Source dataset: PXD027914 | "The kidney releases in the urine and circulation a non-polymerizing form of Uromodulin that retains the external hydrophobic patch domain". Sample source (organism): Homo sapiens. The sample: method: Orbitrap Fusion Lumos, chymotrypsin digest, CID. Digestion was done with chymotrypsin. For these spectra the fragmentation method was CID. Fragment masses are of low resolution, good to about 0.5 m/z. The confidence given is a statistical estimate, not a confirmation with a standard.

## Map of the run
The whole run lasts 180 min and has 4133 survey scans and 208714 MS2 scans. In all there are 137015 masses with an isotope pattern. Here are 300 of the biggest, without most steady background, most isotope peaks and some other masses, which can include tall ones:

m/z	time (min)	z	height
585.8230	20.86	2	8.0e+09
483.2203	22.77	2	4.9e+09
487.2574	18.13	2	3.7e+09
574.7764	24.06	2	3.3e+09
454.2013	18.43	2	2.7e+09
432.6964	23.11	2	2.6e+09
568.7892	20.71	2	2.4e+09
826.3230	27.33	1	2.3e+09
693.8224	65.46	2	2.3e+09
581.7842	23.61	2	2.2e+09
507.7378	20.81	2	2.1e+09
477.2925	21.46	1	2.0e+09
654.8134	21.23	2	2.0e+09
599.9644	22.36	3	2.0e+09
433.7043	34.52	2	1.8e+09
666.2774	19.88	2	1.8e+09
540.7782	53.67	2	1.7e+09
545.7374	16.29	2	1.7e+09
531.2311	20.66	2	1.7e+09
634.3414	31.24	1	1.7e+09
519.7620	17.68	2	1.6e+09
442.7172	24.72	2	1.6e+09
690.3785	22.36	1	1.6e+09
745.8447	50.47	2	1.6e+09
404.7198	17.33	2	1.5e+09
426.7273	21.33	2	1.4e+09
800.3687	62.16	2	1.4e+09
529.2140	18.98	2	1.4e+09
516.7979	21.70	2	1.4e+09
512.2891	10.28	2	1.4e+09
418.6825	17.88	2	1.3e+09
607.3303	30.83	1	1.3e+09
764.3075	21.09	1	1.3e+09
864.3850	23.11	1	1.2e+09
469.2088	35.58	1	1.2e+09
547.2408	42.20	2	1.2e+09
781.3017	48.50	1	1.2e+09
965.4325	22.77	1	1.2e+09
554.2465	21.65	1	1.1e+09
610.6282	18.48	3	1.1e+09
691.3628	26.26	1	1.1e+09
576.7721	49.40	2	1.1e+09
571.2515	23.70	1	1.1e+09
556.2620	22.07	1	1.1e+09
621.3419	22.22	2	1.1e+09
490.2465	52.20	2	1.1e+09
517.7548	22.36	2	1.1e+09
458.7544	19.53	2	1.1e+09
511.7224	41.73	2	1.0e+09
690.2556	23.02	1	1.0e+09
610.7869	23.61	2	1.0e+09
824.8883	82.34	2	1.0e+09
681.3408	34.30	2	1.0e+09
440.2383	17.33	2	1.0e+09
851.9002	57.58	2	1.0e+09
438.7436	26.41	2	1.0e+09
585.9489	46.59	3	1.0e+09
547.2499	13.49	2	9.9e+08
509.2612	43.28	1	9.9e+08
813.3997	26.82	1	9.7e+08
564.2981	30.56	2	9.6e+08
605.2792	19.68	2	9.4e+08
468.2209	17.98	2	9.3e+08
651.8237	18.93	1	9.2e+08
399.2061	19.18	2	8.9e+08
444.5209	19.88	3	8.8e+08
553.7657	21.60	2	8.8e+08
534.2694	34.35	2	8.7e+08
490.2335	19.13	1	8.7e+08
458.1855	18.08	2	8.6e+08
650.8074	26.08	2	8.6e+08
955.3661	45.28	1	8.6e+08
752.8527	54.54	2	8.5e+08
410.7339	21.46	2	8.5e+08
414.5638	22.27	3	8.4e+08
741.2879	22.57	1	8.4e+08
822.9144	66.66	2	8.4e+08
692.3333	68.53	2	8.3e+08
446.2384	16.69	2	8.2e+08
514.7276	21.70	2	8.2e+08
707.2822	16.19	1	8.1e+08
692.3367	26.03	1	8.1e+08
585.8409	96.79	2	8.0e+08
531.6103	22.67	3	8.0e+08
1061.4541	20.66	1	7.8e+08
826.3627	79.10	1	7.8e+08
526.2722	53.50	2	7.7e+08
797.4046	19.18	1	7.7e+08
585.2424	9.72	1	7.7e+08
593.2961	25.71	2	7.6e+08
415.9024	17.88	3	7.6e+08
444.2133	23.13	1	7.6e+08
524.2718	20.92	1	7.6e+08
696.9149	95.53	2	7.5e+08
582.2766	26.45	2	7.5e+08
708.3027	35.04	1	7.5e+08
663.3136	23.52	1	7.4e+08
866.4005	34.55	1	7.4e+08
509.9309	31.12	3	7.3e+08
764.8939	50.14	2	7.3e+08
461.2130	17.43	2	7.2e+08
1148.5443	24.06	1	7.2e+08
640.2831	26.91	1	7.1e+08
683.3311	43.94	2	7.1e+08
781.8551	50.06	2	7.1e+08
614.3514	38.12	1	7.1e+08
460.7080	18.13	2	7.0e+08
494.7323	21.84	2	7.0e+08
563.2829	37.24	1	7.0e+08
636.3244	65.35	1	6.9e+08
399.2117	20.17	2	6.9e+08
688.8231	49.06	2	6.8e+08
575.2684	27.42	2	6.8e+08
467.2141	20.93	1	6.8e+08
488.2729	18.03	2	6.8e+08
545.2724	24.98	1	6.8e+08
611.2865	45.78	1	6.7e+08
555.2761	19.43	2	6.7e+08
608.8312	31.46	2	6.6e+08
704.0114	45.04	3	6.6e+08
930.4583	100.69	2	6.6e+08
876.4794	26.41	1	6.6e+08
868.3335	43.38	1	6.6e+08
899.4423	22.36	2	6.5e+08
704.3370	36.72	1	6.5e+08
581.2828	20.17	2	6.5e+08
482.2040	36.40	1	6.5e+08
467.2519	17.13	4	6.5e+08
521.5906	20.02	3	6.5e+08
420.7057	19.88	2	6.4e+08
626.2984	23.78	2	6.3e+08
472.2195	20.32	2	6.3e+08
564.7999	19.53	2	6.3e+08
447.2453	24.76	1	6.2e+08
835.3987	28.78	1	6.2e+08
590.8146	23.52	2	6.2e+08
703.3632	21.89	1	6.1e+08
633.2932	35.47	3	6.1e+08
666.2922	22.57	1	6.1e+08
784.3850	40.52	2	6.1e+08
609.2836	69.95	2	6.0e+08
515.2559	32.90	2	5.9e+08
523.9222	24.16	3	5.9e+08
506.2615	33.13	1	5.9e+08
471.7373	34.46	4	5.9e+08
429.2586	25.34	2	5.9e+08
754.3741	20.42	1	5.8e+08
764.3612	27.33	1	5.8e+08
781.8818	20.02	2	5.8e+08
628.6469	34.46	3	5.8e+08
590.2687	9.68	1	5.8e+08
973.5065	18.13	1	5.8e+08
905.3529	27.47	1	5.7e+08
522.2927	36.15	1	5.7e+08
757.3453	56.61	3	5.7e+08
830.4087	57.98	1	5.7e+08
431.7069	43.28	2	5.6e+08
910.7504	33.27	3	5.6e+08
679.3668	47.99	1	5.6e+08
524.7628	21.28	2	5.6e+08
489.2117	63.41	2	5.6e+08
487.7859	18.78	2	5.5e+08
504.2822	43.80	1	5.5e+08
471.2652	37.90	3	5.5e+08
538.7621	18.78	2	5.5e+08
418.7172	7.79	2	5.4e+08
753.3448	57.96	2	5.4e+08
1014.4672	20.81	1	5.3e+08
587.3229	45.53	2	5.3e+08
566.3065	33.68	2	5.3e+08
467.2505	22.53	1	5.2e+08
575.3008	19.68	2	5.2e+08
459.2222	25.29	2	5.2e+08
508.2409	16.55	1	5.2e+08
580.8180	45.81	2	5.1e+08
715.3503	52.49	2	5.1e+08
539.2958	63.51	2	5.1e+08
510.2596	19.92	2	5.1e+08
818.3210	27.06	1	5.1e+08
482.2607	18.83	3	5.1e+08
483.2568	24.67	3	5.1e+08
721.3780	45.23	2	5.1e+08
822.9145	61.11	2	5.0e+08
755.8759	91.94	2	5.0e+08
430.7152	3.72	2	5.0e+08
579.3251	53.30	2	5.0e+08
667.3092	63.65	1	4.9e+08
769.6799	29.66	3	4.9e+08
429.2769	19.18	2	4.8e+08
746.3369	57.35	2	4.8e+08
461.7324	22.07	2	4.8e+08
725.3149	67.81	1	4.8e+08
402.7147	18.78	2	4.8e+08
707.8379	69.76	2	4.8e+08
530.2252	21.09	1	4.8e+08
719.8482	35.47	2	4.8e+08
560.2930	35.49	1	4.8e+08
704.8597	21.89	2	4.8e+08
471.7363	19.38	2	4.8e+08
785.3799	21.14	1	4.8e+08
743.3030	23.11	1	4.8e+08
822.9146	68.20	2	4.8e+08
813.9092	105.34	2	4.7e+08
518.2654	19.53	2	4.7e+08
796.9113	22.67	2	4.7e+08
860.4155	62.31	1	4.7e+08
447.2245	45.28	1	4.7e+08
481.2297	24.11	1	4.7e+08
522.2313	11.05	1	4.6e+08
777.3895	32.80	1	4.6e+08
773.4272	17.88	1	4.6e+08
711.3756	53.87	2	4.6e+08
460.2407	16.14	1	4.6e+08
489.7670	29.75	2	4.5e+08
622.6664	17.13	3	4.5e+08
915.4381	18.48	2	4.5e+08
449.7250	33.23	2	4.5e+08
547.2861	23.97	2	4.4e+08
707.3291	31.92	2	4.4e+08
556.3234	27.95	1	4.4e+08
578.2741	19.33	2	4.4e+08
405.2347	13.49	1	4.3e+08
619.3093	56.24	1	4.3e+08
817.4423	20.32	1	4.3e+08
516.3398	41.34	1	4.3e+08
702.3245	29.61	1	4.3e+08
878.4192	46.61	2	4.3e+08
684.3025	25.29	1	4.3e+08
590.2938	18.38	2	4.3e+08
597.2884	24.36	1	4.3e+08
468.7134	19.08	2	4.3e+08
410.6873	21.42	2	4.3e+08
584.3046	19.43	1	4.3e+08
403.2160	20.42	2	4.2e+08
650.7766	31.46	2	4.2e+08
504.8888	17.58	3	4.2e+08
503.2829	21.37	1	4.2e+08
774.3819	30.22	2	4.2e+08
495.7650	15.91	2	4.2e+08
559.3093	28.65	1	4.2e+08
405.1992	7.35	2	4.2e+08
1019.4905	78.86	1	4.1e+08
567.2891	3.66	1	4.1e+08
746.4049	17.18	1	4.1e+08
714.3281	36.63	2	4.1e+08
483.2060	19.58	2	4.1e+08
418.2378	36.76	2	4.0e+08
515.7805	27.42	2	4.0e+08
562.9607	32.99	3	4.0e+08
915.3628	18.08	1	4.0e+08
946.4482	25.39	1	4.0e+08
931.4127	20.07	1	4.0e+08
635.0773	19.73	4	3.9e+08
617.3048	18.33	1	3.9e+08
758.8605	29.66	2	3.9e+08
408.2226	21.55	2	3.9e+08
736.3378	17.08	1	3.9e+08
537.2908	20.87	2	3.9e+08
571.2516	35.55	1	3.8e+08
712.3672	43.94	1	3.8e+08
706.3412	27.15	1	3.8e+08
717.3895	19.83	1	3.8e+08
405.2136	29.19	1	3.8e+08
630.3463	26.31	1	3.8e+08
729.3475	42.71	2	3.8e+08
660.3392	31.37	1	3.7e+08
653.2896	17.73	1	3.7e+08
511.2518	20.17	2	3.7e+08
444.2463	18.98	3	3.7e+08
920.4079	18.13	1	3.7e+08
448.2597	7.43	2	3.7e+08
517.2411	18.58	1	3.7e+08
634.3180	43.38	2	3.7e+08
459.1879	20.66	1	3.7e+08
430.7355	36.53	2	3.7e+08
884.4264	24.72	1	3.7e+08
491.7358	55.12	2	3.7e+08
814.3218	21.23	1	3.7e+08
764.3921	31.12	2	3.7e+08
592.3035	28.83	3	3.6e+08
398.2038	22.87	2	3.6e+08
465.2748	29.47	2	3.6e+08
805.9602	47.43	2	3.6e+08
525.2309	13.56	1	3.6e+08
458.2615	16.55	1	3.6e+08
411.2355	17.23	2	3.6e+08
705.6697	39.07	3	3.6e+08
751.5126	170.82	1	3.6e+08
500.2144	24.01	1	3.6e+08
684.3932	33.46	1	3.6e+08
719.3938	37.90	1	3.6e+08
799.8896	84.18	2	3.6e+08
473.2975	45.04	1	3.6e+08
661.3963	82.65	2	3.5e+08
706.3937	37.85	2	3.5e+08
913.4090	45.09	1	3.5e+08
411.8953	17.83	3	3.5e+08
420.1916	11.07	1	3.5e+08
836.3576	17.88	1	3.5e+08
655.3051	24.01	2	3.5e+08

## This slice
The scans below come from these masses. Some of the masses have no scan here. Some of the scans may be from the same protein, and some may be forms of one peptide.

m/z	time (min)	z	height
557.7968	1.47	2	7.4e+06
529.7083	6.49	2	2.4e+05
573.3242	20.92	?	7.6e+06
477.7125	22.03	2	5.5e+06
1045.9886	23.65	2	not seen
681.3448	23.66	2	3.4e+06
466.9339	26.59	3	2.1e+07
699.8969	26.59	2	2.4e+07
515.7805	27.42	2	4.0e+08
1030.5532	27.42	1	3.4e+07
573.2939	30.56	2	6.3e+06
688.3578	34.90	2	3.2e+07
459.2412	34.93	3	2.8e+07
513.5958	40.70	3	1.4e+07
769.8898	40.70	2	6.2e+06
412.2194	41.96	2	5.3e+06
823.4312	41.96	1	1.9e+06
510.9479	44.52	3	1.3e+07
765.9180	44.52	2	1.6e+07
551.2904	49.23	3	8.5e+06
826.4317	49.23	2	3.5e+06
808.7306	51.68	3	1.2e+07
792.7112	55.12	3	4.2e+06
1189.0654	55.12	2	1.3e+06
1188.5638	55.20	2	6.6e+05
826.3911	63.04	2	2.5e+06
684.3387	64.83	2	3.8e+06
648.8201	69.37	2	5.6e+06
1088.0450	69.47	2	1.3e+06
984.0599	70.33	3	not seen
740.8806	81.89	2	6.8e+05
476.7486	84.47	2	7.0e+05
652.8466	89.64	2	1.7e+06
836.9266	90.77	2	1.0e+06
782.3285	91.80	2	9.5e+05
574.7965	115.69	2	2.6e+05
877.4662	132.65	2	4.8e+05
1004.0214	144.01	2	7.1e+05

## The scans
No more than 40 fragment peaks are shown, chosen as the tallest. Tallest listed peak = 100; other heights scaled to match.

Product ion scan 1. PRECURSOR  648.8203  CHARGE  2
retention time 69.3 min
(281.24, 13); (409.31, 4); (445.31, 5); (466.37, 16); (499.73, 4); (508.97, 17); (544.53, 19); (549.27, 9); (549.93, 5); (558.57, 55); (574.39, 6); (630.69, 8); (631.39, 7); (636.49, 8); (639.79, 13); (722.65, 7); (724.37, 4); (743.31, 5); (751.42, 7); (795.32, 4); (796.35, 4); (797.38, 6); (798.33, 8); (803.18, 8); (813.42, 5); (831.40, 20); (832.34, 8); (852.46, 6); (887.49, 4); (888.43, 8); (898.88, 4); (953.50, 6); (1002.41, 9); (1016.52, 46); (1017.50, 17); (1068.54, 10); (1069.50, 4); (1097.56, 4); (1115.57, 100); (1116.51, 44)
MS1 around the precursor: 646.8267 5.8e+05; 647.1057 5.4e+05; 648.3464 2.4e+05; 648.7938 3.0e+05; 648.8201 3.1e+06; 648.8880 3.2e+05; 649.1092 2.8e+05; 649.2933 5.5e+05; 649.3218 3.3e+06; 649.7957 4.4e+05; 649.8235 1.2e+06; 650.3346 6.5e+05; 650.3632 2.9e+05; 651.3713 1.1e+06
Leading candidate: DLDTTDGLGKVY
Estimated probability: 99%
Fragment matches: b11+ = 1115.57, b11++ = 558.57, b10+ = 1016.52, b11+ isotope = 1116.51, b8+ = 831.40, b10+ isotope = 1017.50, b10++ = 508.97, y4+ = 466.37, p-H2O++ = 639.79, y2+ = 281.24, y10+ = 1068.54, b11-H2O++ = 549.27, b8+ isotope = 832.34, b9+ = 888.43, y6+ = 636.49, y7+ = 751.42, y9+ = 953.50, y8+ = 852.46, b8-H2O+ = 813.42, b4+ = 445.31, y3+ = 409.31, b11-H2O+ = 1097.56, y10+ isotope = 1069.50

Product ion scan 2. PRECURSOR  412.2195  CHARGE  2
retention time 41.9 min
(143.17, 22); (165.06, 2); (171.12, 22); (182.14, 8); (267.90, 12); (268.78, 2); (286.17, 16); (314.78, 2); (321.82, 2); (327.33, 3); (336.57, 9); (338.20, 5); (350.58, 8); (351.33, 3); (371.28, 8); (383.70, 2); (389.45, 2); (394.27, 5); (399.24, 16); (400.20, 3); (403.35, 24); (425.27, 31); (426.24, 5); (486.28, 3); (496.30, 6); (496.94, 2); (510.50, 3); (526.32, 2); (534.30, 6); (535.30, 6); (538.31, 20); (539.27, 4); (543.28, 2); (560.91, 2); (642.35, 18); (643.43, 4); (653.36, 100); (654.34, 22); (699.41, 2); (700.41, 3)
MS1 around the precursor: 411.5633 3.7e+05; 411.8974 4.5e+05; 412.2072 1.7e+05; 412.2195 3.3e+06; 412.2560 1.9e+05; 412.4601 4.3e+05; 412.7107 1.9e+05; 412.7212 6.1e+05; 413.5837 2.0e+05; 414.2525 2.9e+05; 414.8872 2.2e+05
Leading candidate: LGDLSRY
Estimated probability: 85%
Could also be: GLVESRY 10%
More than one sequence is compatible with the scan.
Fragment matches (top candidate): y5+ = 653.36, y3+ = 425.27, p-H2O++ = 403.35, y5+ isotope = 654.34, a2+ = 143.17, b2+ = 171.12, y4+ = 538.31, b6+ = 642.35, b4+ = 399.24, b3+ = 286.17, y1+ = 182.14, a4+ = 371.28, y3+ isotope = 426.24, y2+ = 338.20, b6+ isotope = 643.43, y4+ isotope = 539.27, y5++ = 327.33, b5+ = 486.28, b4+ isotope = 400.20, y1-NH3+ = 165.06

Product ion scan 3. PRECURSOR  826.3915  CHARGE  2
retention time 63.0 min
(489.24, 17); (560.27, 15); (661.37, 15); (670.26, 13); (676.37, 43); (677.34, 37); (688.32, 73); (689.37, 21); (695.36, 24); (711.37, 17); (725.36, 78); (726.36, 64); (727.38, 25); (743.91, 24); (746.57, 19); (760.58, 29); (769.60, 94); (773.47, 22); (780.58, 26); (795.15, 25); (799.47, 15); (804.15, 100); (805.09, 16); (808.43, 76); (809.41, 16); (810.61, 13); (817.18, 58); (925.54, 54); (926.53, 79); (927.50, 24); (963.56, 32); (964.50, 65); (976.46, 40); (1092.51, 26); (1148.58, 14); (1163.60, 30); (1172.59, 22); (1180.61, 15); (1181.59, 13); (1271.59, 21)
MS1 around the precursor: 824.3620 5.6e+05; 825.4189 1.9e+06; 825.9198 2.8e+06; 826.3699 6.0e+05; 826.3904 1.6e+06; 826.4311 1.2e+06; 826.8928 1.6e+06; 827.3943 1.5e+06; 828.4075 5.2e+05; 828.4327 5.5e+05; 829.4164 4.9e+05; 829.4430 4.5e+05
Leading candidate: TC(+57.02)QVAQGSGSPVVQSF
Estimated probability: 90%
Fragment matches: b6+ = 688.32, y10+ = 964.50, p-H2O++ = 817.18, y6+ = 676.37, b10+ = 976.46, y12+ = 1163.60, y11+ = 1092.51, b12+ = 1172.59, b13+ = 1271.59, b6+ isotope = 689.37, b4+ = 489.24, b5+ = 560.27, b6-H2O+ = 670.26

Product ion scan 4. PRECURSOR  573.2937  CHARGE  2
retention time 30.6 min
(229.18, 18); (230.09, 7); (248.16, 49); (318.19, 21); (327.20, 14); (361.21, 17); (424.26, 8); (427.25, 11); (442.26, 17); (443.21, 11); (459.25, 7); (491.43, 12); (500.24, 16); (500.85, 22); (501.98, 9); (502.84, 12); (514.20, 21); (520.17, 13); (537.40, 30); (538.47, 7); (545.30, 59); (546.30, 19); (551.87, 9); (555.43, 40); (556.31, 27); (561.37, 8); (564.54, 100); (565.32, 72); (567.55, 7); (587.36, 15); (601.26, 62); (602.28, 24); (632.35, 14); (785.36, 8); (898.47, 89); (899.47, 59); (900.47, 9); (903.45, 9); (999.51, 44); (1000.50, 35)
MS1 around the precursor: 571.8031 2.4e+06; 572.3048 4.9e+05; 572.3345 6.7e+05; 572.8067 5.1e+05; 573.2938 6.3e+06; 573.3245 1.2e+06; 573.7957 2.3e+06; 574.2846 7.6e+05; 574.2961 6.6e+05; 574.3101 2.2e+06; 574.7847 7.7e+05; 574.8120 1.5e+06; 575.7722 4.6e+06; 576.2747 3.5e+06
Leading candidate: REDLSPSITQ
Estimated probability: 99%
Fragment matches: p-H2O++ = 564.54, b8+ = 898.47, b5+ = 601.26, y5+ = 545.30, b8+ isotope = 899.47, y2+ = 248.16, b9+ = 999.51, b9+ isotope = 1000.50, b5+ isotope = 602.28, b4+ = 514.20, y5+ isotope = 546.30, y3+ = 361.21, b9++ = 500.24, y6+ = 632.35, b7+ = 785.36

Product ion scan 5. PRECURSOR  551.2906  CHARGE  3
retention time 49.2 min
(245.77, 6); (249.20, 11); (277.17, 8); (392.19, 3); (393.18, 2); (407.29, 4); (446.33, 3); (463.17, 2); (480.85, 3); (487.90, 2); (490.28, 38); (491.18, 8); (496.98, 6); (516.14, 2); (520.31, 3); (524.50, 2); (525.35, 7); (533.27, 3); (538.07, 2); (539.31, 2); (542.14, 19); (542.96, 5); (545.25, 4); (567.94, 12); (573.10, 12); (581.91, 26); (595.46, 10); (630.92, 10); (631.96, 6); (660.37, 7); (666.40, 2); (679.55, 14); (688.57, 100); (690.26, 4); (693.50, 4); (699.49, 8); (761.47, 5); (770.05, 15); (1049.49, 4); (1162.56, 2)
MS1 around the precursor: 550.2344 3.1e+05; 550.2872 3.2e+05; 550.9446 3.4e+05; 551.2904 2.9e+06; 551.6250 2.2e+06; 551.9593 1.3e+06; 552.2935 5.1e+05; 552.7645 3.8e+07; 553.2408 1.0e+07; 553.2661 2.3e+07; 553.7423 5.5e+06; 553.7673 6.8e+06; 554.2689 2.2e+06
Leading candidate: IYDASNRATGIPARF
Estimated probability: 99%
Fragment matches: y13++ = 688.57, y4+ = 490.28, b11++ = 581.91, y14++ = 770.05, y13-H2O++ = 679.55, b11-H2O++ or b11-NH3++ = 573.10, a2+ = 249.20, y12++ = 630.92, y11++ = 595.46, b2+ = 277.17, y4+ isotope = 491.18, y6+ = 660.37, b10++ = 525.35, b9++ = 496.98, y4++ = 245.77, y7+ = 761.47, b10+ = 1049.49, b3+ = 392.19, b8++ = 446.33, b4+ = 463.17, b11+ = 1162.56, b9-H2O++ = 487.90

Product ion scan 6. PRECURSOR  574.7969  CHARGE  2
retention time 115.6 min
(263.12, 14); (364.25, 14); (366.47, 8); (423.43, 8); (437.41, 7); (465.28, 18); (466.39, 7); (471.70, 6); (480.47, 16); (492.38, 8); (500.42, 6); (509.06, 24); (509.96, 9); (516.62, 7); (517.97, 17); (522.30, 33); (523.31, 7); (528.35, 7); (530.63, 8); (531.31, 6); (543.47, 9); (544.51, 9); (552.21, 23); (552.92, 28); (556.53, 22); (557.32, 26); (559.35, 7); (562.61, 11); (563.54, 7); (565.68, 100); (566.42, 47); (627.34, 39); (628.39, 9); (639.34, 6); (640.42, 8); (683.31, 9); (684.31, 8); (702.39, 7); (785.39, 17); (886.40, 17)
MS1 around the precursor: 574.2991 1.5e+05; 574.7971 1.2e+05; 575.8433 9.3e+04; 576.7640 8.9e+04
Leading candidate: LGLEDVGTTPF
Estimated probability: 99%
Fragment matches: p-H2O++ = 565.68, b6+ = 627.34, y5+ = 522.30, y4+ = 465.28, b8+ = 785.39, b9+ = 886.40, y3+ = 364.25, y2+ = 263.12, b6+ isotope = 628.39, b7+ = 684.31, y4+ isotope = 466.39, y5+ isotope = 523.31, b5+ = 528.35

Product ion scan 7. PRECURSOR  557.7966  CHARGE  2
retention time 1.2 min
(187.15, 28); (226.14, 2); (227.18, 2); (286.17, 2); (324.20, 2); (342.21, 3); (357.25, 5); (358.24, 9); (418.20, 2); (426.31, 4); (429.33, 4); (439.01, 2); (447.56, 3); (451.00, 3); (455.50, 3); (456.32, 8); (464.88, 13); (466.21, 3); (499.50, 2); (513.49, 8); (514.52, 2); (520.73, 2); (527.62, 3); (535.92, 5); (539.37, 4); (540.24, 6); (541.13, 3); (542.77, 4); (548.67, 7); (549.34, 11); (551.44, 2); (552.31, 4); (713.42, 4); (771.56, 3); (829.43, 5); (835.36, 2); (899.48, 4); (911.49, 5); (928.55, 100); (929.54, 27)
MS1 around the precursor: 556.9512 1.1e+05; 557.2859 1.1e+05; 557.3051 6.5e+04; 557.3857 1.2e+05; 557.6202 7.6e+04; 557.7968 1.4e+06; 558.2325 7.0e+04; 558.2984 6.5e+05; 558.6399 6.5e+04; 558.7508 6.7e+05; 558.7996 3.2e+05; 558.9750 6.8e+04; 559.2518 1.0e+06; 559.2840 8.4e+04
Leading candidate: SKKENNQVPA
Estimated probability: 99%
Fragment matches: b8+ = 928.55, y2+ = 187.15, b8+ isotope = 929.54, b8++ = 464.88, b4-NH3+ = 456.32, b7+ = 829.43, b8-NH3+ = 911.49, y8+ = 899.48, y3+ = 286.17

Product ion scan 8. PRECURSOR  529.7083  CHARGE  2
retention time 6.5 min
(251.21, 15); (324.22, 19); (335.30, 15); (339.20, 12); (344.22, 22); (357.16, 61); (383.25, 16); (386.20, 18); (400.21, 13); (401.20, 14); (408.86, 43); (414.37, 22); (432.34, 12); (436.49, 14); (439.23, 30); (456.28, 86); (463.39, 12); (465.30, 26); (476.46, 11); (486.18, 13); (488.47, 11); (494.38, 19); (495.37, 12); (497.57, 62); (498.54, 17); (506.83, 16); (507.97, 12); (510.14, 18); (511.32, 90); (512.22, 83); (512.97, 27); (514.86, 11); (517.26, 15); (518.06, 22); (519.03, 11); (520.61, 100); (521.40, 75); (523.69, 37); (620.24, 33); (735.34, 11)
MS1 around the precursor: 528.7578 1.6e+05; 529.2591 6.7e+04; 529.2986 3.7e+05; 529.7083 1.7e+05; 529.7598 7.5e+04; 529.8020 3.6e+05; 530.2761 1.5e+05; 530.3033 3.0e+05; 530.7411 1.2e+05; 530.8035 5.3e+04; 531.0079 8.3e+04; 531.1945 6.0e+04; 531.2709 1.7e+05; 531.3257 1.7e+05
Leading candidate: WHDPHHDD
Estimated probability: 99%
Fragment matches: p-H2O++ = 520.61, y5+ = 620.24, b3+ = 439.23, b2+ = 324.22, y3+ = 386.20, y6+ = 735.34

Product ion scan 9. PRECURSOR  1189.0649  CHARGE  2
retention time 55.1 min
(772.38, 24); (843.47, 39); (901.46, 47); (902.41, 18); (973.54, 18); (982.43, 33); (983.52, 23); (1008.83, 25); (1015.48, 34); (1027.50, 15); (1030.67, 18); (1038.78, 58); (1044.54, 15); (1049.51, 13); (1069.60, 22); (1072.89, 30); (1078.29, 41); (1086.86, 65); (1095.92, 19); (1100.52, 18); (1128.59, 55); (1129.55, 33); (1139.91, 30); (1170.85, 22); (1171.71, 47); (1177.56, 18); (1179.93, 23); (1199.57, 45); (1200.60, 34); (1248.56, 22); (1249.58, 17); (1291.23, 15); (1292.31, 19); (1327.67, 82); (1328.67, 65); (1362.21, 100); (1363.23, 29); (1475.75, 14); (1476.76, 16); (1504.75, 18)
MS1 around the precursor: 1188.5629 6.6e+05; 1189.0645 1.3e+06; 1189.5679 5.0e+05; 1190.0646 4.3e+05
Leading candidate: ANDRESVENLAKSSNSGQQGVW isolated at M+1
Estimated probability: 90%
Fragment matches: b12+ = 1327.67, b12+ isotope = 1328.67, y19++ = 1038.78, b10+ = 1128.59, b8+ = 901.46, b11+ = 1199.57, b9+ = 1015.48, b11+ isotope = 1200.60, b10+ isotope = 1129.55, b7+ = 772.38, y12+ = 1248.56, y11+ = 1177.56, b8+ isotope = 902.41, a10+ = 1100.52, y12+ isotope = 1249.58, y14+ = 1475.75, y10+ = 1049.51

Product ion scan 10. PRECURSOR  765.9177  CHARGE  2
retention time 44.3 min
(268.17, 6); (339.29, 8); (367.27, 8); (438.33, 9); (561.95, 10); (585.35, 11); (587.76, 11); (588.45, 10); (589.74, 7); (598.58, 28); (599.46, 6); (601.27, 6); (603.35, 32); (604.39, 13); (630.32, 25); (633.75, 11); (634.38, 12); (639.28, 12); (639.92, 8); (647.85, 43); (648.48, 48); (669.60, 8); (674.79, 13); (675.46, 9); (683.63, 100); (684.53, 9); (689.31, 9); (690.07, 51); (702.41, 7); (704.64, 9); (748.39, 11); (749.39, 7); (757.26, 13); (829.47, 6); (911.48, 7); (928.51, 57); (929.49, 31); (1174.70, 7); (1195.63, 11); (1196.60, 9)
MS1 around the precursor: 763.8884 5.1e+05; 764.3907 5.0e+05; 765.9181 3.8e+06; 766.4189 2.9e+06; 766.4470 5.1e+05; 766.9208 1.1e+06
Relative to scan 7, the neutral mass is about 416.24 Da heavier. Shared peaks include scan 7's b7+ and b8+. Moved by the same mass: that scan's y2+ to 603.35 (y6+ here), y3+ to 702.41 (y7+ here).
Leading candidate: SKKENNQVPAVVAF
Estimated probability: 90%
Fragment matches: b13++ = 683.63, b8+ = 928.51, b12++ = 647.85, y6+ = 603.35, b8+ isotope = 929.49, b11++ = 598.58, y6+ isotope = 604.39, p-H2O++ = 757.26, y6-H2O+ = 585.35, b11+ = 1195.63, b11+ isotope = 1196.60, b8-NH3+ = 911.48, y7+ = 702.41, b7+ = 829.47

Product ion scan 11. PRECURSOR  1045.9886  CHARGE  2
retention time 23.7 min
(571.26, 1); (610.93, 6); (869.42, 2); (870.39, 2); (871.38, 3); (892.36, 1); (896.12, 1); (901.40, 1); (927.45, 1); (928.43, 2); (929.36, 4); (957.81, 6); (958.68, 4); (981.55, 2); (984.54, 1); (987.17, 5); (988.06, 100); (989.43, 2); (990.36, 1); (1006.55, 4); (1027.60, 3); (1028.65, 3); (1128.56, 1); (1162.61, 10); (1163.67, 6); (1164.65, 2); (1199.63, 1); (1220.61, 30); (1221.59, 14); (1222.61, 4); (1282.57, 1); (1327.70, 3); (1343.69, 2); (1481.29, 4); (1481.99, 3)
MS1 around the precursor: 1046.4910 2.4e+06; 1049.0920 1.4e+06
Leading candidate: ANDRESVENLAKSSNSGQQG
Estimated probability: 90%
Fragment matches: b12+ = 1327.70, b11+ = 1199.63, b10+ = 1128.56, b8+ = 901.40

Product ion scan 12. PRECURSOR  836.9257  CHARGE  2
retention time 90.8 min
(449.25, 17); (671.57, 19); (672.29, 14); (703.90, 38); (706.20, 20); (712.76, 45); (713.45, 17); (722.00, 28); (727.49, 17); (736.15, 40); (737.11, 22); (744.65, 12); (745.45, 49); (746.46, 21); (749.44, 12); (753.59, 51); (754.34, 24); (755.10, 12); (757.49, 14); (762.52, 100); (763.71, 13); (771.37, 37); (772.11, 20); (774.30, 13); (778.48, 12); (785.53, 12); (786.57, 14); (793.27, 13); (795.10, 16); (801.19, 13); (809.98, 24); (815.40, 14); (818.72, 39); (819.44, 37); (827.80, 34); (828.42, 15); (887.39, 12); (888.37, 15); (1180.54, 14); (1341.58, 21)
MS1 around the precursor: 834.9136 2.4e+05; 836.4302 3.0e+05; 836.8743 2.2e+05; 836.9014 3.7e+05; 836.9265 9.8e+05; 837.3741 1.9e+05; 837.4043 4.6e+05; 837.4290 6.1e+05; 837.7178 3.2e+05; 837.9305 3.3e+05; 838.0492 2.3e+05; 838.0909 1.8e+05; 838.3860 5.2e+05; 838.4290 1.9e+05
Leading candidate: EYIN(+0.98)ETHPGTVVTVL
Estimated probability: 55%
Fragment matches: b14++ = 771.37, p-H2O++ = 827.80, b13++ = 722.00, b12+ = 1341.58, b7+ = 888.37, y8+ = 785.53

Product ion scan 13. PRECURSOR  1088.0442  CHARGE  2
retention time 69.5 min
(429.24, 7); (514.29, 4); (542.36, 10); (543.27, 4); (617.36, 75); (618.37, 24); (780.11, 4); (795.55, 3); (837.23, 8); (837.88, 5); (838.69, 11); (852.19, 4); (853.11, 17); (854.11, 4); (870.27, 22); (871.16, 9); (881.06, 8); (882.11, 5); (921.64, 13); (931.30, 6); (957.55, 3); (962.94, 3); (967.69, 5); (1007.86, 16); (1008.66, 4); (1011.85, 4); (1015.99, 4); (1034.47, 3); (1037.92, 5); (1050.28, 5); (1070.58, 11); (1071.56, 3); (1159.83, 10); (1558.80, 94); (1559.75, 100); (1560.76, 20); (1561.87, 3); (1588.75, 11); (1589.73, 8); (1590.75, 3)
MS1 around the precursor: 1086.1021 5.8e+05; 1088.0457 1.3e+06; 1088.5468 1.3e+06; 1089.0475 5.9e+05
Leading candidate: unassigned

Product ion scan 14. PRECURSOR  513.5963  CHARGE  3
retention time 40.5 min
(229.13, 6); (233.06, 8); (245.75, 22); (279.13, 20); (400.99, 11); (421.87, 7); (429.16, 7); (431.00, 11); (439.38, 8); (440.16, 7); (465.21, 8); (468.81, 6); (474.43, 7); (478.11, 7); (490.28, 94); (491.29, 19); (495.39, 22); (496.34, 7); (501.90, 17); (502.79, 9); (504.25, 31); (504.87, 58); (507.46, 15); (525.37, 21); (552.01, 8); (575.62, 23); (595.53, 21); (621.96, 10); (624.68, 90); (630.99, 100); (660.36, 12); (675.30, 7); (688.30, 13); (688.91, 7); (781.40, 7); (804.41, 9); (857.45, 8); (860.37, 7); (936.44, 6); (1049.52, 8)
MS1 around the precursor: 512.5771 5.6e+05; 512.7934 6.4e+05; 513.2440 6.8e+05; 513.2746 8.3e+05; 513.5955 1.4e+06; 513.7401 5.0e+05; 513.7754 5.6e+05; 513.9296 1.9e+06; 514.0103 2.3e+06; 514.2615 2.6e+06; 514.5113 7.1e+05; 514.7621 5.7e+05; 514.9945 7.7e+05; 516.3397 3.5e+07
Relative to scan 5, the neutral mass is about 113.08 Da lighter. Shared peaks include that scan's y4+, y4++, y6+, y11++, y12++ and y13++. Moved by the same mass, divided by the ion's charge: scan 5's b3+ to 279.13 (b2+ here), b10+ to 936.44 (b9+ here), b10++ to 468.81 (b9++ here), b11+ to 1049.52 (b10+ here), b11++ to 525.37 (b10++ here).
Leading candidate: YDASNRATGIPARF
Estimated probability: 99%
Fragment matches: y12++ = 630.99, y4+ = 490.28, y4++ = 245.75, b10++ = 525.37, y11++ = 595.53, b2+ = 279.13, y4+ isotope = 491.29, y13++ = 688.30, y6+ = 660.36, y12-H2O++ = 621.96, b10+ = 1049.52, y10++ = 552.01, b9++ = 468.81, b9+ = 936.44

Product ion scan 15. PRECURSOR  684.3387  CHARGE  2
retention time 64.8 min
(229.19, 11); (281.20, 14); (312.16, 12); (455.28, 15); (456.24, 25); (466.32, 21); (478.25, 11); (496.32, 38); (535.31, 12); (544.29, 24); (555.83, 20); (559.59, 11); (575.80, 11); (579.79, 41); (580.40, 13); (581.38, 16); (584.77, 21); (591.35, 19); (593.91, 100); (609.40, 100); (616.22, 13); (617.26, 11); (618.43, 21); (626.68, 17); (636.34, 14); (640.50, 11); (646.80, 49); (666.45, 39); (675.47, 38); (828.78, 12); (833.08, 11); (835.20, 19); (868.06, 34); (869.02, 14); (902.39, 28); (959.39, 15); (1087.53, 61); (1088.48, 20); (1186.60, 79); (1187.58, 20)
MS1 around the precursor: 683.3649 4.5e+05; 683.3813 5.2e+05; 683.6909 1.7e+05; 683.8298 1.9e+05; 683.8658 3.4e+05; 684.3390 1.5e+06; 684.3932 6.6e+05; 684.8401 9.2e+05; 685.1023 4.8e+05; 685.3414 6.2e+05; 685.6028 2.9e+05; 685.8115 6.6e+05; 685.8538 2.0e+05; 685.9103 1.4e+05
Compared with scan 1, the neutral mass is about 71.04 Da heavier. Shared peaks include scan 1's y2+, y4+ and y6+. Moved by the same mass, divided by the ion's charge: scan 1's b8+ to 902.39 (b9+ here), b9+ to 959.39 (b10+ here), b10+ to 1087.53 (b11+ here), b10++ to 544.29 (b11++ here), b11+ to 1186.60 (b12+ here).
Leading candidate: ADLDTTDGLGKVY
Estimated probability: 99%
Fragment matches: b12++ = 593.91, b12+ = 1186.60, b11+ = 1087.53, p-H2O++ = 675.47, b9+ = 902.39, b11++ = 544.29, y4+ = 466.32, b12+ isotope = 1187.58, b11+ isotope = 1088.48, y11++ = 591.35, b10+ = 959.39, y2+ = 281.20, y6+ = 636.34

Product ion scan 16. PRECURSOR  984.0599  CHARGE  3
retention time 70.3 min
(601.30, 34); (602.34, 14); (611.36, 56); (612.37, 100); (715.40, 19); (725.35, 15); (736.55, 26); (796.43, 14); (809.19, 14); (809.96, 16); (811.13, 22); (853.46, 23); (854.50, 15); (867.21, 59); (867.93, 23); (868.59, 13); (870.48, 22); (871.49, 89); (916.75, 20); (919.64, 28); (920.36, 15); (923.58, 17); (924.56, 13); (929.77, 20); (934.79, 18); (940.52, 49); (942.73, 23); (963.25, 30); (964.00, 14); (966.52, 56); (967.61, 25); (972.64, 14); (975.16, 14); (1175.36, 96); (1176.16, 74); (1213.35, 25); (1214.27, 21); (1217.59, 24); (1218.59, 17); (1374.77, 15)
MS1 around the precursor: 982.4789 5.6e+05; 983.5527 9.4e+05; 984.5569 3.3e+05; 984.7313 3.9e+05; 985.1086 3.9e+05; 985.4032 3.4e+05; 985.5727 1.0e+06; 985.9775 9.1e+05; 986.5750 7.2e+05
Leading candidate: no confident match

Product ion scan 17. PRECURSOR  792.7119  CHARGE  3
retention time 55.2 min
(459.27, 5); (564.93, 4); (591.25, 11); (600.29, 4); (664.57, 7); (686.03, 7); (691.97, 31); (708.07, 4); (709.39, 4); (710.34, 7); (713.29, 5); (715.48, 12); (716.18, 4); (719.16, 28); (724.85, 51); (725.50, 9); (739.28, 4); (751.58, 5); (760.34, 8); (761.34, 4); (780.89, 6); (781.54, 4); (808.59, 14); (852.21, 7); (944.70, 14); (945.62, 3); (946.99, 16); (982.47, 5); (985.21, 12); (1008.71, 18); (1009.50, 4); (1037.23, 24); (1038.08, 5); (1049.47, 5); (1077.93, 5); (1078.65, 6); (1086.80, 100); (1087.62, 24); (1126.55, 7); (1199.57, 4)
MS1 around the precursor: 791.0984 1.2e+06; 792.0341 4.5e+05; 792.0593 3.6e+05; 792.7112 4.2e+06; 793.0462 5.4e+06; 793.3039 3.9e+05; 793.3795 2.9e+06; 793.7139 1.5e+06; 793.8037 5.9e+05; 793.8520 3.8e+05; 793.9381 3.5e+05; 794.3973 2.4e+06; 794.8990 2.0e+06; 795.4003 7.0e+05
Leading candidate: ANDRESVENLAKSSNSGQQGVW
Estimated probability: 99%
Fragment matches: b21++ = 1086.80, b21+++ = 724.85, b20+++ = 691.97, b20++ = 1037.23, b19++ = 1008.71, b15++ = 808.59, b18++ = 944.70, b11-H2O++ = 591.25, b12++ = 664.57, b14++ = 751.58, y10+ = 1049.47, b11+ = 1199.57, b10++ = 564.93, b13++ = 708.07

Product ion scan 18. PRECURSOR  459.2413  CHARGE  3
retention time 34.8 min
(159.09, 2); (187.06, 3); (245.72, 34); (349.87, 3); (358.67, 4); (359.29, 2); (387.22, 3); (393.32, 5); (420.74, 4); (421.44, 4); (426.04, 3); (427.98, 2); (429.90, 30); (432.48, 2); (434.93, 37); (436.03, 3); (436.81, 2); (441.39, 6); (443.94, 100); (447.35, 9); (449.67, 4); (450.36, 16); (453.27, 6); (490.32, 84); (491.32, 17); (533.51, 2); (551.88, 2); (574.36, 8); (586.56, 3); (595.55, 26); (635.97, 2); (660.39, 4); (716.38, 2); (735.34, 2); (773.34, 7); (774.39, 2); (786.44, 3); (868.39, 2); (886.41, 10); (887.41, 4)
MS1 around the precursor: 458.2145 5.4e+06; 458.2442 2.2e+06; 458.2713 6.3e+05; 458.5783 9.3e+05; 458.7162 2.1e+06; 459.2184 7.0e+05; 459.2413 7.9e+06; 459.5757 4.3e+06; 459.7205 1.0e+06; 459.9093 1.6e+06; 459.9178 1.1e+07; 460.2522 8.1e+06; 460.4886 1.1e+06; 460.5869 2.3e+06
Relative to scan 14, the neutral mass is about 163.07 Da lighter. Recurring here: scan 14's y4+, y4++, y6+, y10++ and y11++. Shifted by that mass, divided by the ion's charge: scan 14's b9+ to 773.34 (b8+ here), b9++ to 387.22 (b8++ here), b10+ to 886.41 (b9+ here), b10++ to 443.94 (b9++ here).
Leading candidate: DASNRATGIPARF
Estimated probability: 99%
Fragment matches: b9++ = 443.94, y4+ = 490.32, b9-H2O++ = 434.93, y4++ = 245.72, y11++ = 595.55, y4+ isotope = 491.32, b9+ = 886.41, b8+ = 773.34, p-H2O+++ = 453.27, y3+ = 393.32, y6+ = 660.39, b9+ isotope = 887.41, b7++ = 358.67, b8++ = 387.22, b2+ = 187.06, b9-H2O+ = 868.39, y10++ = 551.88, b7+ = 716.38, b8+ isotope = 774.39, a2+ = 159.09

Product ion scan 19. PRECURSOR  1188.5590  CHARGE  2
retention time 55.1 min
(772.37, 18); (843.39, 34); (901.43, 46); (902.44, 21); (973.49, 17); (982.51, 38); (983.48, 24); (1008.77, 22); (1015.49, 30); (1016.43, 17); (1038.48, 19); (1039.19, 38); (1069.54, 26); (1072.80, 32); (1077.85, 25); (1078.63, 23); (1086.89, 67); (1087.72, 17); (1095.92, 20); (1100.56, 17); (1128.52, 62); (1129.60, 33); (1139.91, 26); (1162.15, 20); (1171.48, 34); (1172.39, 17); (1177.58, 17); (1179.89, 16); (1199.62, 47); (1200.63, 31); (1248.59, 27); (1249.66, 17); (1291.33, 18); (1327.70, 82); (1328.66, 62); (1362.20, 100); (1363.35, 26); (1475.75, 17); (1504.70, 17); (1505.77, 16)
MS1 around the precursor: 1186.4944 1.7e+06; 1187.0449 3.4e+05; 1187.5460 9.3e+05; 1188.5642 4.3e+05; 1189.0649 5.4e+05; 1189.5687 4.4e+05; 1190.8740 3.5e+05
Relative to scan 11, this peptide measures about 285.14 Da heavier. Recurring here: scan 11's b8+, b10+, b11+ and b12+.
Leading candidate: ANDRESVENLAKSSNSGQQGVW
Estimated probability: 90%
Fragment matches: b12+ = 1327.70, b12+ isotope = 1328.66, b10+ = 1128.52, b11+ = 1199.62, b8+ = 901.43, b10+ isotope = 1129.60, b11+ isotope = 1200.63, b9+ = 1015.49, y12+ = 1248.59, b8+ isotope = 902.44, y19++ = 1038.48, b7+ = 772.37, y11+ = 1177.58, y14+ = 1475.75, a10+ = 1100.56, b9+ isotope = 1016.43, y12+ isotope = 1249.66, p-H2O++ = 1179.89

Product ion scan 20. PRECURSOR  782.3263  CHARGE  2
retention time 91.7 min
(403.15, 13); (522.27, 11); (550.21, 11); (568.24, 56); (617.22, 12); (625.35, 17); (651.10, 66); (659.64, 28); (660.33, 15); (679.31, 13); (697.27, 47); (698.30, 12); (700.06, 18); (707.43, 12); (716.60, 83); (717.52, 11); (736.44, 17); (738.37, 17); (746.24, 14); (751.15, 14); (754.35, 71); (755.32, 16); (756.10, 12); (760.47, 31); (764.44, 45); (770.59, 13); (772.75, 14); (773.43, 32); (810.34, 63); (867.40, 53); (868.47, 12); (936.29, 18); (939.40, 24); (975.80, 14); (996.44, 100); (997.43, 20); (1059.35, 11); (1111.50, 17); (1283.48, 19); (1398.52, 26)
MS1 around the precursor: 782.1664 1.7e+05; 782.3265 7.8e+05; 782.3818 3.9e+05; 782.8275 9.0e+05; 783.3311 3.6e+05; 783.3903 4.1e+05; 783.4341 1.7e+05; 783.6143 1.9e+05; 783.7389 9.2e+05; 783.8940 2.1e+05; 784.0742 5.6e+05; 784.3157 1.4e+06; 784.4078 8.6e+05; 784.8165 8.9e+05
Leading candidate: GPGQGDLELEDGDDF
Estimated probability: 99%
Fragment matches: b10+ = 996.44, b8+ = 754.35, y7+ = 810.34, y5+ = 568.24, b9+ = 867.40, y6+ = 697.27, p-H2O++ = 773.43, b14+ = 1398.52, y8+ = 939.40, b10+ isotope = 997.43, b13+ = 1283.48, b8-H2O+ = 736.44, b7+ = 625.35, b11+ = 1111.50, b8+ isotope = 755.32, y6-H2O+ = 679.31, b9+ isotope = 868.47, y6+ isotope = 698.30, y5-H2O+ = 550.21

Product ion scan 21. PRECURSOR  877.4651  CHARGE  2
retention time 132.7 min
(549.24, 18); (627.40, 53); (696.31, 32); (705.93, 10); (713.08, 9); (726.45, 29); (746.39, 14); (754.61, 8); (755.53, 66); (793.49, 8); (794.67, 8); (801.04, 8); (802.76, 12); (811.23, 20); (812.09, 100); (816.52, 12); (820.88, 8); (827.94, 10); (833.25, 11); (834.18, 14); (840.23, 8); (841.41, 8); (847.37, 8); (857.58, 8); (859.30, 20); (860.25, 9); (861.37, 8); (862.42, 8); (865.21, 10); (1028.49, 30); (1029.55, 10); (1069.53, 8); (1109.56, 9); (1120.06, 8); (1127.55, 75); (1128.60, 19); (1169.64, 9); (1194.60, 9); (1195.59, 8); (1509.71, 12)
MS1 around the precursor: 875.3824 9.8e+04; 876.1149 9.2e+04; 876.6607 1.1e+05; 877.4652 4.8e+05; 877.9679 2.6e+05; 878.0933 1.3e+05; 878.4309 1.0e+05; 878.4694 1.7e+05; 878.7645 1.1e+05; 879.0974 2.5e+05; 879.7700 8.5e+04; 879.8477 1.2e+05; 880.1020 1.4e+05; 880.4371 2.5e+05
Leading candidate: EIGSPATTN(+0.98)GVVPADVIL
Estimated probability: 45%
Fragment matches: b12+ = 1127.55, y6+ = 627.40, b11+ = 1028.49, y7+ = 726.45, b12+ isotope = 1128.60, b16+ = 1509.71, b11+ isotope = 1029.55, b12-H2O+ = 1109.56

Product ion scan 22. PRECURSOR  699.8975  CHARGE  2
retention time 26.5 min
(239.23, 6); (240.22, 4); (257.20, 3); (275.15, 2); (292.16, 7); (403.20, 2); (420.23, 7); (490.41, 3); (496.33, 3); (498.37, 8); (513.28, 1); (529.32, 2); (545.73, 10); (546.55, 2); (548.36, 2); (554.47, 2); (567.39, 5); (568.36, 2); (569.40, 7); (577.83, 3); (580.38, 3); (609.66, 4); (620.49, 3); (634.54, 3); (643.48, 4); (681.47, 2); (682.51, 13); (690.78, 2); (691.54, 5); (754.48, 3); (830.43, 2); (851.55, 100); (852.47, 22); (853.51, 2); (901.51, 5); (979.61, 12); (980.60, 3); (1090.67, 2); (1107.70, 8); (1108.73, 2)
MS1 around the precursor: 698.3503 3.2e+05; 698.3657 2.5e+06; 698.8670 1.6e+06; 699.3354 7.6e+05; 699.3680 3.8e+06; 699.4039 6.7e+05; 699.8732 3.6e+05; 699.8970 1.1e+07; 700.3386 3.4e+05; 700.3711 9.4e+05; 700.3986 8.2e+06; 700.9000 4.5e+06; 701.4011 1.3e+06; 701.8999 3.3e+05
Leading candidate: YQQKPGQAPRLL
Estimated probability: 99%
Fragment matches: y8+ = 851.55, y8+ isotope = 852.47, y9+ = 979.61, y4+ = 498.37, y10+ = 1107.70, b2+ = 292.16, b3+ = 420.23, y5+ = 569.40, b8+ = 901.51, y7+ = 754.48, y9++ = 490.41, b10++ = 577.83, b3-NH3+ = 403.20, b7+ = 830.43, y10++ = 554.47, y10+ isotope = 1108.73, b2-NH3+ = 275.15, y10-NH3+ = 1090.67, b4+ = 548.36

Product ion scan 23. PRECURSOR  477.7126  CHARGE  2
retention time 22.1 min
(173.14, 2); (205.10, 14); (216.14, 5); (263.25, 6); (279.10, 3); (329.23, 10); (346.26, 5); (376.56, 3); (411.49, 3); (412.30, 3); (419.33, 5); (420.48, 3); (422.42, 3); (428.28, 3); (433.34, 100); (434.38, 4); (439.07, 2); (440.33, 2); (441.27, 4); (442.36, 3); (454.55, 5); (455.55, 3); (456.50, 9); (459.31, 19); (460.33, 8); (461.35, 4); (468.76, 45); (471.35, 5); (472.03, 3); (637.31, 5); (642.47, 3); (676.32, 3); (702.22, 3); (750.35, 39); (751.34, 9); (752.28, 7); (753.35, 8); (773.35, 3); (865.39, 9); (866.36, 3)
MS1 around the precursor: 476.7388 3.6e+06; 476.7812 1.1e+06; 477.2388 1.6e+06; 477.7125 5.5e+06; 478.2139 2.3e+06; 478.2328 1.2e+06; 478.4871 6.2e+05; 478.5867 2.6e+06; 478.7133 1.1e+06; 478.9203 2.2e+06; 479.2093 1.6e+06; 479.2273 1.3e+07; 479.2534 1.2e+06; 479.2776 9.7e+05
Leading candidate: YDRSDIDA
Estimated probability: 99%
Fragment matches: y4+ = 433.34, p-H2O++ = 468.76, b6+ = 750.35, y2+ = 205.10, b6+ isotope = 751.34, b7+ = 865.39, b5+ = 637.31, y4+ isotope = 434.38, y6+ = 676.32, y7-H2O+ = 773.35, b7+ isotope = 866.36, b2+ = 279.10

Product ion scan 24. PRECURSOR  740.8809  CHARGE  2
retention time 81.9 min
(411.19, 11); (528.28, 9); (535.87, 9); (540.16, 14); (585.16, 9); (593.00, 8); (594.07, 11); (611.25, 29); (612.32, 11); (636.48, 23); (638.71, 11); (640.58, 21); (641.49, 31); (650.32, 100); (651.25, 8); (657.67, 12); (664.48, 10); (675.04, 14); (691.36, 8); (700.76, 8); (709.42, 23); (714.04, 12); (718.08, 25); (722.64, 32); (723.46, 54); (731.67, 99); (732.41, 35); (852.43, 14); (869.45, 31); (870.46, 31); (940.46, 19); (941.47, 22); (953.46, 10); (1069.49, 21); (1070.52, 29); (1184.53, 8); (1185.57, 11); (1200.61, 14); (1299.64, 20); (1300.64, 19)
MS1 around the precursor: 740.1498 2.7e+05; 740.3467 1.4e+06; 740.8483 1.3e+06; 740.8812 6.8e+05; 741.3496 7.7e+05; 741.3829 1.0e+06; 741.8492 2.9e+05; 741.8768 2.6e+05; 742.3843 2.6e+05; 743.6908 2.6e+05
Compared with scan 15, this peptide measures about 113.08 Da heavier. The peaks in common include scan 15's y6+. Shifted by that mass, divided by the ion's charge: that scan's b11+ to 1200.61 (b12+ here), b12+ to 1299.64 (b13+ here), b12++ to 650.32 (b13++ here).
Leading candidate: LADLDTTDGLGKVY
Estimated probability: 90%
Fragment matches: b13++ = 650.32, p-H2O++ = 731.67, b6-H2O+ = 611.25, y6+ = 636.48, b13+ = 1299.64, b13+ isotope = 1300.64, b12+ = 1200.61, y8+ = 852.43, b6-H2O+ isotope = 612.32, y9+ = 953.46, b5+ = 528.28

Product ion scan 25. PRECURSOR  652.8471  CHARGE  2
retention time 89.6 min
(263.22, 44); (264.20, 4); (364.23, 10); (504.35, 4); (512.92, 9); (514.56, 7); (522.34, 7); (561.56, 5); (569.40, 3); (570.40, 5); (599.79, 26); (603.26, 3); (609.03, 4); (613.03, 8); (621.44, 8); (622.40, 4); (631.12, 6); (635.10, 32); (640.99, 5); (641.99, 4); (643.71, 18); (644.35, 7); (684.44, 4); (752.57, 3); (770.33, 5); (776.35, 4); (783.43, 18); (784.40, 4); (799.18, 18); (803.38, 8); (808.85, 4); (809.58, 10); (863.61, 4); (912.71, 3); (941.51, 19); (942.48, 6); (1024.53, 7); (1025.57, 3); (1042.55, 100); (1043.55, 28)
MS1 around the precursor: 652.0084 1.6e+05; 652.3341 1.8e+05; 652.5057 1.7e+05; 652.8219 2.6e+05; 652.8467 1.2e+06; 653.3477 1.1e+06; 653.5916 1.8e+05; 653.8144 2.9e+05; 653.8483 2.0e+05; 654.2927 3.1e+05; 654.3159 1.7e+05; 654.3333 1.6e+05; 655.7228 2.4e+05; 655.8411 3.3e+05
Compared with scan 6, this peptide measures about 156.10 Da heavier. The peaks in common include that scan's y2+, y3+ and y5+. Moved by the same mass: scan 6's b5+ to 684.44 (b6+ here), b6+ to 783.43 (b7+ here), b8+ to 941.51 (b9+ here), b9+ to 1042.55 (b10+ here), y4+ to 621.44 (y6+ here).
Leading candidate: RLGLEDVGTTPF
Estimated probability: 99%
Fragment matches: b10+ = 1042.55, y2+ = 263.22, b10+ isotope = 1043.55, b9+ = 941.51, p-H2O++ = 643.71, b7+ = 783.43, y3+ = 364.23, b10-H2O++ = 512.92, y6+ = 621.44, y5+ = 522.34, b10-H2O+ = 1024.53, b9+ isotope = 942.48, b6+ = 684.44, b7+ isotope = 784.40, y5-H2O+ = 504.35, y6+ isotope = 622.40, y6-H2O+ = 603.26, b5+ = 569.40

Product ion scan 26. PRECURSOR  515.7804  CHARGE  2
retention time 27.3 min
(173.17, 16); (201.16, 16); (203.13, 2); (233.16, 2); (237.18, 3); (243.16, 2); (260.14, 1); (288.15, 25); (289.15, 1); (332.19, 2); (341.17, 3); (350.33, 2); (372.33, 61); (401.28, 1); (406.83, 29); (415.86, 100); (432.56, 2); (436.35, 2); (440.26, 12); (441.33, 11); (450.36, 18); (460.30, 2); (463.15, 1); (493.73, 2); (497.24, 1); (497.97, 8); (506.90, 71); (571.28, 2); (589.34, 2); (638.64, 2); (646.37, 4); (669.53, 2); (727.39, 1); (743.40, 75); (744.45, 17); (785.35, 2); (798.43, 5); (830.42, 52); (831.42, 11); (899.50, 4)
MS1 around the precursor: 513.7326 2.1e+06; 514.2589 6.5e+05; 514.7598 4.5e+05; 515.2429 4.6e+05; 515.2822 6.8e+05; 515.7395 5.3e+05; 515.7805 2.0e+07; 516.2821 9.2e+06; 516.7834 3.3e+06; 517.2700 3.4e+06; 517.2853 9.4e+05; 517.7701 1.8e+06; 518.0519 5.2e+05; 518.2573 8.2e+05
Leading candidate: SLSPGERATL
Estimated probability: 99%
Fragment matches: y8++ = 415.86, y7+ = 743.40, p-H2O++ = 506.90, y7++ = 372.33, y8+ = 830.42, y8-H2O++ = 406.83, b3+ = 288.15, b9++ = 450.36, y7+ isotope = 744.45, b2+ = 201.16, a2+ = 173.17, y8+ isotope = 831.42, b8+ = 798.43, y6+ = 646.37, b9+ = 899.50, y4+ = 460.30, y5+ = 589.34, y2+ = 233.16, b7+ = 727.39, a3+ = 260.14

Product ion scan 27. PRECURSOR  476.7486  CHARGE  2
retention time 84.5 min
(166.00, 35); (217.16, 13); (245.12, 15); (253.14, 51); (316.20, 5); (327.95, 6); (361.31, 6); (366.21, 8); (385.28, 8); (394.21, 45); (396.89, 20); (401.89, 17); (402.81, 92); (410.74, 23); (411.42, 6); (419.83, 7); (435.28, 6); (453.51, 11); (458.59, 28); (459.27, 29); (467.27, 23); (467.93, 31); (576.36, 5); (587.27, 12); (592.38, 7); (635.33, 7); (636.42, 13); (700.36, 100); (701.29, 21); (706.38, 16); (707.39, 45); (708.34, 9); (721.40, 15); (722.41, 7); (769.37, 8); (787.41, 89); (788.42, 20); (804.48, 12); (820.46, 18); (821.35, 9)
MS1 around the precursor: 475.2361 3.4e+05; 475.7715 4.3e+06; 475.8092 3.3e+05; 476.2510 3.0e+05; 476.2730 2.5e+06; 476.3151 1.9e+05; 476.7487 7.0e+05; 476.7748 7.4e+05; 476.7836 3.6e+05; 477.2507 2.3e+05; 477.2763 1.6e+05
Leading candidate: RGFPEISF
Estimated probability: 99%
Fragment matches: b6+ = 700.36, b7+ = 787.41, y2+ = 253.14, b7++ = 394.21, y1+ = 166.00, p-H2O++ = 467.93, b6+ isotope = 701.29, b7+ isotope = 788.42, y6-H2O+ = 721.40, b5+ = 587.27, y3+ = 366.21, b7-H2O+ = 769.37, y5+ = 592.38, y6-H2O+ isotope = 722.41, b3+ = 361.31

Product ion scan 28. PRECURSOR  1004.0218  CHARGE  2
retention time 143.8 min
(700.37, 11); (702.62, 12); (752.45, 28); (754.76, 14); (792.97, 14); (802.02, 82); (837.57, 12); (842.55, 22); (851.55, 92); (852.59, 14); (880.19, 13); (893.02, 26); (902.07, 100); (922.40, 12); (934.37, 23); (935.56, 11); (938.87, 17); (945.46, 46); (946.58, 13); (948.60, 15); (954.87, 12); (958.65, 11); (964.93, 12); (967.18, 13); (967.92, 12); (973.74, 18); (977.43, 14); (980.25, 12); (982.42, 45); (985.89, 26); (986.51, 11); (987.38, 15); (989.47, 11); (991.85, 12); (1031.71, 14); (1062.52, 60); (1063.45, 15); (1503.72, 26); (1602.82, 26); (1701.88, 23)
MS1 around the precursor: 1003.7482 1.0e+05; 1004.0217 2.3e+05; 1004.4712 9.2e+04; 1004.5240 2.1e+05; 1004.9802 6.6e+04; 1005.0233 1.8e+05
Leading candidate: RGFPEISFQPSSAVVVTW
Estimated probability: 90%
Fragment matches: b17++ = 902.07, b16++ = 851.55, b15++ = 802.02, b9+ = 1062.52, y9+ = 945.46, b14++ = 752.45, b15+ = 1602.82, b14+ = 1503.72, b16+ = 1701.88, b8+ = 934.37, b9+ isotope = 1063.45, y9+ isotope = 946.58, b6+ = 700.37, b8+ isotope = 935.56

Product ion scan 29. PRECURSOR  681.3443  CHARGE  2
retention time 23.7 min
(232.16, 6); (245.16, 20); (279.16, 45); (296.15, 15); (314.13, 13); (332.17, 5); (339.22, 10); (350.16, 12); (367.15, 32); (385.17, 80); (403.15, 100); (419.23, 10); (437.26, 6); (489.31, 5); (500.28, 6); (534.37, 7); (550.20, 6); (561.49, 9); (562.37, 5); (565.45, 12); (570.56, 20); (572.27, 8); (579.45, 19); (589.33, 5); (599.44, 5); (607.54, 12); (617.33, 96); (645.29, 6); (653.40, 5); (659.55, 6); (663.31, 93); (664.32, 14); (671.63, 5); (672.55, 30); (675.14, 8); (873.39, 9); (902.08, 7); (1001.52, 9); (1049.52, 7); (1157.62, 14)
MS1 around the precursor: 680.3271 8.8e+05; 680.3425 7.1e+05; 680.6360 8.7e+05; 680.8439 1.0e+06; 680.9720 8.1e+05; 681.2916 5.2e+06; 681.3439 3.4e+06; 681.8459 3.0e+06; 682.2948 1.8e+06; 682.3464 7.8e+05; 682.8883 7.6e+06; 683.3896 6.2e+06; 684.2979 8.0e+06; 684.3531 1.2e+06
Against scan 17, this peptide measures about 1014.44 Da lighter. Shared peaks include scan 17's y10+. Shifted by that mass, divided by the ion's charge: that scan's b18++ to 437.26 (b9++ here), b21++ to 579.45 (b12++ here).
Leading candidate: LAKSSNSGQQGVW
Estimated probability: 99%
Fragment matches: y5+ = 617.33, p-H2O++ = 672.55, b12++ = 579.45, b3-NH3+ = 296.15, b12+ = 1157.62, b10+ = 1001.52, b9+ = 873.39, y10+ = 1049.52, b9++ = 437.26, y4+ = 489.31, y5-H2O+ = 599.44, y11++ = 589.33

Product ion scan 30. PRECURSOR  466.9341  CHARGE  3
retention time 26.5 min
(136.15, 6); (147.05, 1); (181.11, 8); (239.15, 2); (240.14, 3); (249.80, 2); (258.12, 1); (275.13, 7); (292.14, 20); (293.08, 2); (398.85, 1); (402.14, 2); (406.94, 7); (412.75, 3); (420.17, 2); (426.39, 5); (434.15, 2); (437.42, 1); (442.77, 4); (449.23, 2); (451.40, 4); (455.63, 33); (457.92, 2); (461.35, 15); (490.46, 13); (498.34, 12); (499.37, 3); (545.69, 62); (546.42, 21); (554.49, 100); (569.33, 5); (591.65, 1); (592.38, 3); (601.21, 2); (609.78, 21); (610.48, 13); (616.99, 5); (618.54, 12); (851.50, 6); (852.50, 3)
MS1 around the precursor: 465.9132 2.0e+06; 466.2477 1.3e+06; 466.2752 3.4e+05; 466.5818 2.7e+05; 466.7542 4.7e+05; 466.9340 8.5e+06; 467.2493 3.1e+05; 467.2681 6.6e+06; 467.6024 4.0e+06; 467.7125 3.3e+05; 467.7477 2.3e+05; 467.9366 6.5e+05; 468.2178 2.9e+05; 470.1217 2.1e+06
Same neutral mass as scan 22, in a different charge state and at about the same time. Shared peaks include scan 22's b2+, b3+, y4+, y5+, y8+, y9++ and y10++.
Leading candidate: YQQKPGQAPRLL
Estimated probability: 99%
Fragment matches: y10++ = 554.49, y11-NH3++ or y11-H2O++ = 609.78, b2+ = 292.14, p-H2O+++ = 461.35, y9++ = 490.46, y11++ = 618.54, y4+ = 498.34, y8+ = 851.50, y8++ = 426.39, y5+ = 569.33, b8++ = 451.40, y11+++ = 412.75, y8+ isotope = 852.50, y4+ isotope = 499.37, b3+ = 420.17

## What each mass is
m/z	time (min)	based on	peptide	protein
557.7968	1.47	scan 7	SKKENNQVPA	NID1
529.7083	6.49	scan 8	WHDPHHDD	PPT2
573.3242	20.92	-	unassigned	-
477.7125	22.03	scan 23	YDRSDIDA	NID1
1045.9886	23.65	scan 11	ANDRESVENLAKSSNSGQQG	NID1
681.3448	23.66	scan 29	LAKSSNSGQQGVW	NID1
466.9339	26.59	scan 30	YQQKPGQAPRLL	IGKV3D-11 (or a close relative)
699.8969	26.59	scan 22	YQQKPGQAPRLL	IGKV3D-11 (or a close relative)
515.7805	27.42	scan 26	SLSPGERATL	IGKV3D-11 (or a close relative)
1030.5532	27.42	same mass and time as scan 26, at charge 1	SLSPGERATL	IGKV3D-11 (or a close relative)
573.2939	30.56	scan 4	REDLSPSITQ	NID1
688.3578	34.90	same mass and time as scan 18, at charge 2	DASNRATGIPARF	IGKV3D-11 (or a close relative)
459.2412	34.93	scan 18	DASNRATGIPARF	IGKV3D-11 (or a close relative)
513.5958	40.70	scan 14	YDASNRATGIPARF	IGKV3D-11 (or a close relative)
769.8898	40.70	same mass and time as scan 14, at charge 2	YDASNRATGIPARF	IGKV3D-11 (or a close relative)
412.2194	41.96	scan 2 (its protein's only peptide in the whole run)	LGDLSRY	SMG5 (rests on one peptide)
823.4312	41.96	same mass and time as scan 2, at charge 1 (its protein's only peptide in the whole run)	LGDLSRY	SMG5 (rests on one peptide)
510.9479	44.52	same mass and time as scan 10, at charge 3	SKKENNQVPAVVAF	NID1
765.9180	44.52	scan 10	SKKENNQVPAVVAF	NID1
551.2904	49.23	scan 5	IYDASNRATGIPARF	IGKV3D-11 (or a close relative)
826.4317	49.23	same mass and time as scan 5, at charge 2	IYDASNRATGIPARF	IGKV3D-11 (or a close relative)
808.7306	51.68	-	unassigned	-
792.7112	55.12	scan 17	ANDRESVENLAKSSNSGQQGVW	NID1
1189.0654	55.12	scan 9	ANDRESVENLAKSSNSGQQGVW isolated at M+1	NID1
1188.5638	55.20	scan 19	ANDRESVENLAKSSNSGQQGVW	NID1
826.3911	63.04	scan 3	TC(+57.02)QVAQGSGSPVVQSF	-
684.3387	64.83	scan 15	ADLDTTDGLGKVY	NID1
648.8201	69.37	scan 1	DLDTTDGLGKVY	NID1
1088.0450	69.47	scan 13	unassigned	-
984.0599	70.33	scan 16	unassigned	-
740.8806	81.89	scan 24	LADLDTTDGLGKVY	NID1
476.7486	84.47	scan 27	RGFPEISF	NID1
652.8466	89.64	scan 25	RLGLEDVGTTPF	NID1
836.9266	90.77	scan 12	EYIN(+0.98)ETHPGTVVTVL (uncertain)	PPT2, if the peptide is right
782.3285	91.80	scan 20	GPGQGDLELEDGDDF	NID1
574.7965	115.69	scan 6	LGLEDVGTTPF	NID1
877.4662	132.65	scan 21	EIGSPATTN(+0.98)GVVPADVIL (only a guess)	NID1, if the peptide is right
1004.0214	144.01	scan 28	RGFPEISFQPSSAVVVTW	NID1

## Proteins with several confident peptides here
- Scans 1, 4, 6, 7, 9, 10, 11, 15, 17, 19, 20, 23, 24, 25, 27, 28 and 29: 15 peptides of Nidogen-1 (NID1, P14543). These scans cover residues 38-52, 66-73, 108-121, 123-132, 140-157, 208-221, 240-261 and 302-313 of its 1247 residues. Scan 21 may belong here too.
- Scans 5, 14, 18, 22, 26 and 30: 5 peptides of Immunoglobulin kappa variable 3D-11 (IGKV3D-11, A0A0A0MRZ8). These scans cover residues 32-41 and 56-82 of its 115 residues. Each could also come from a close relative.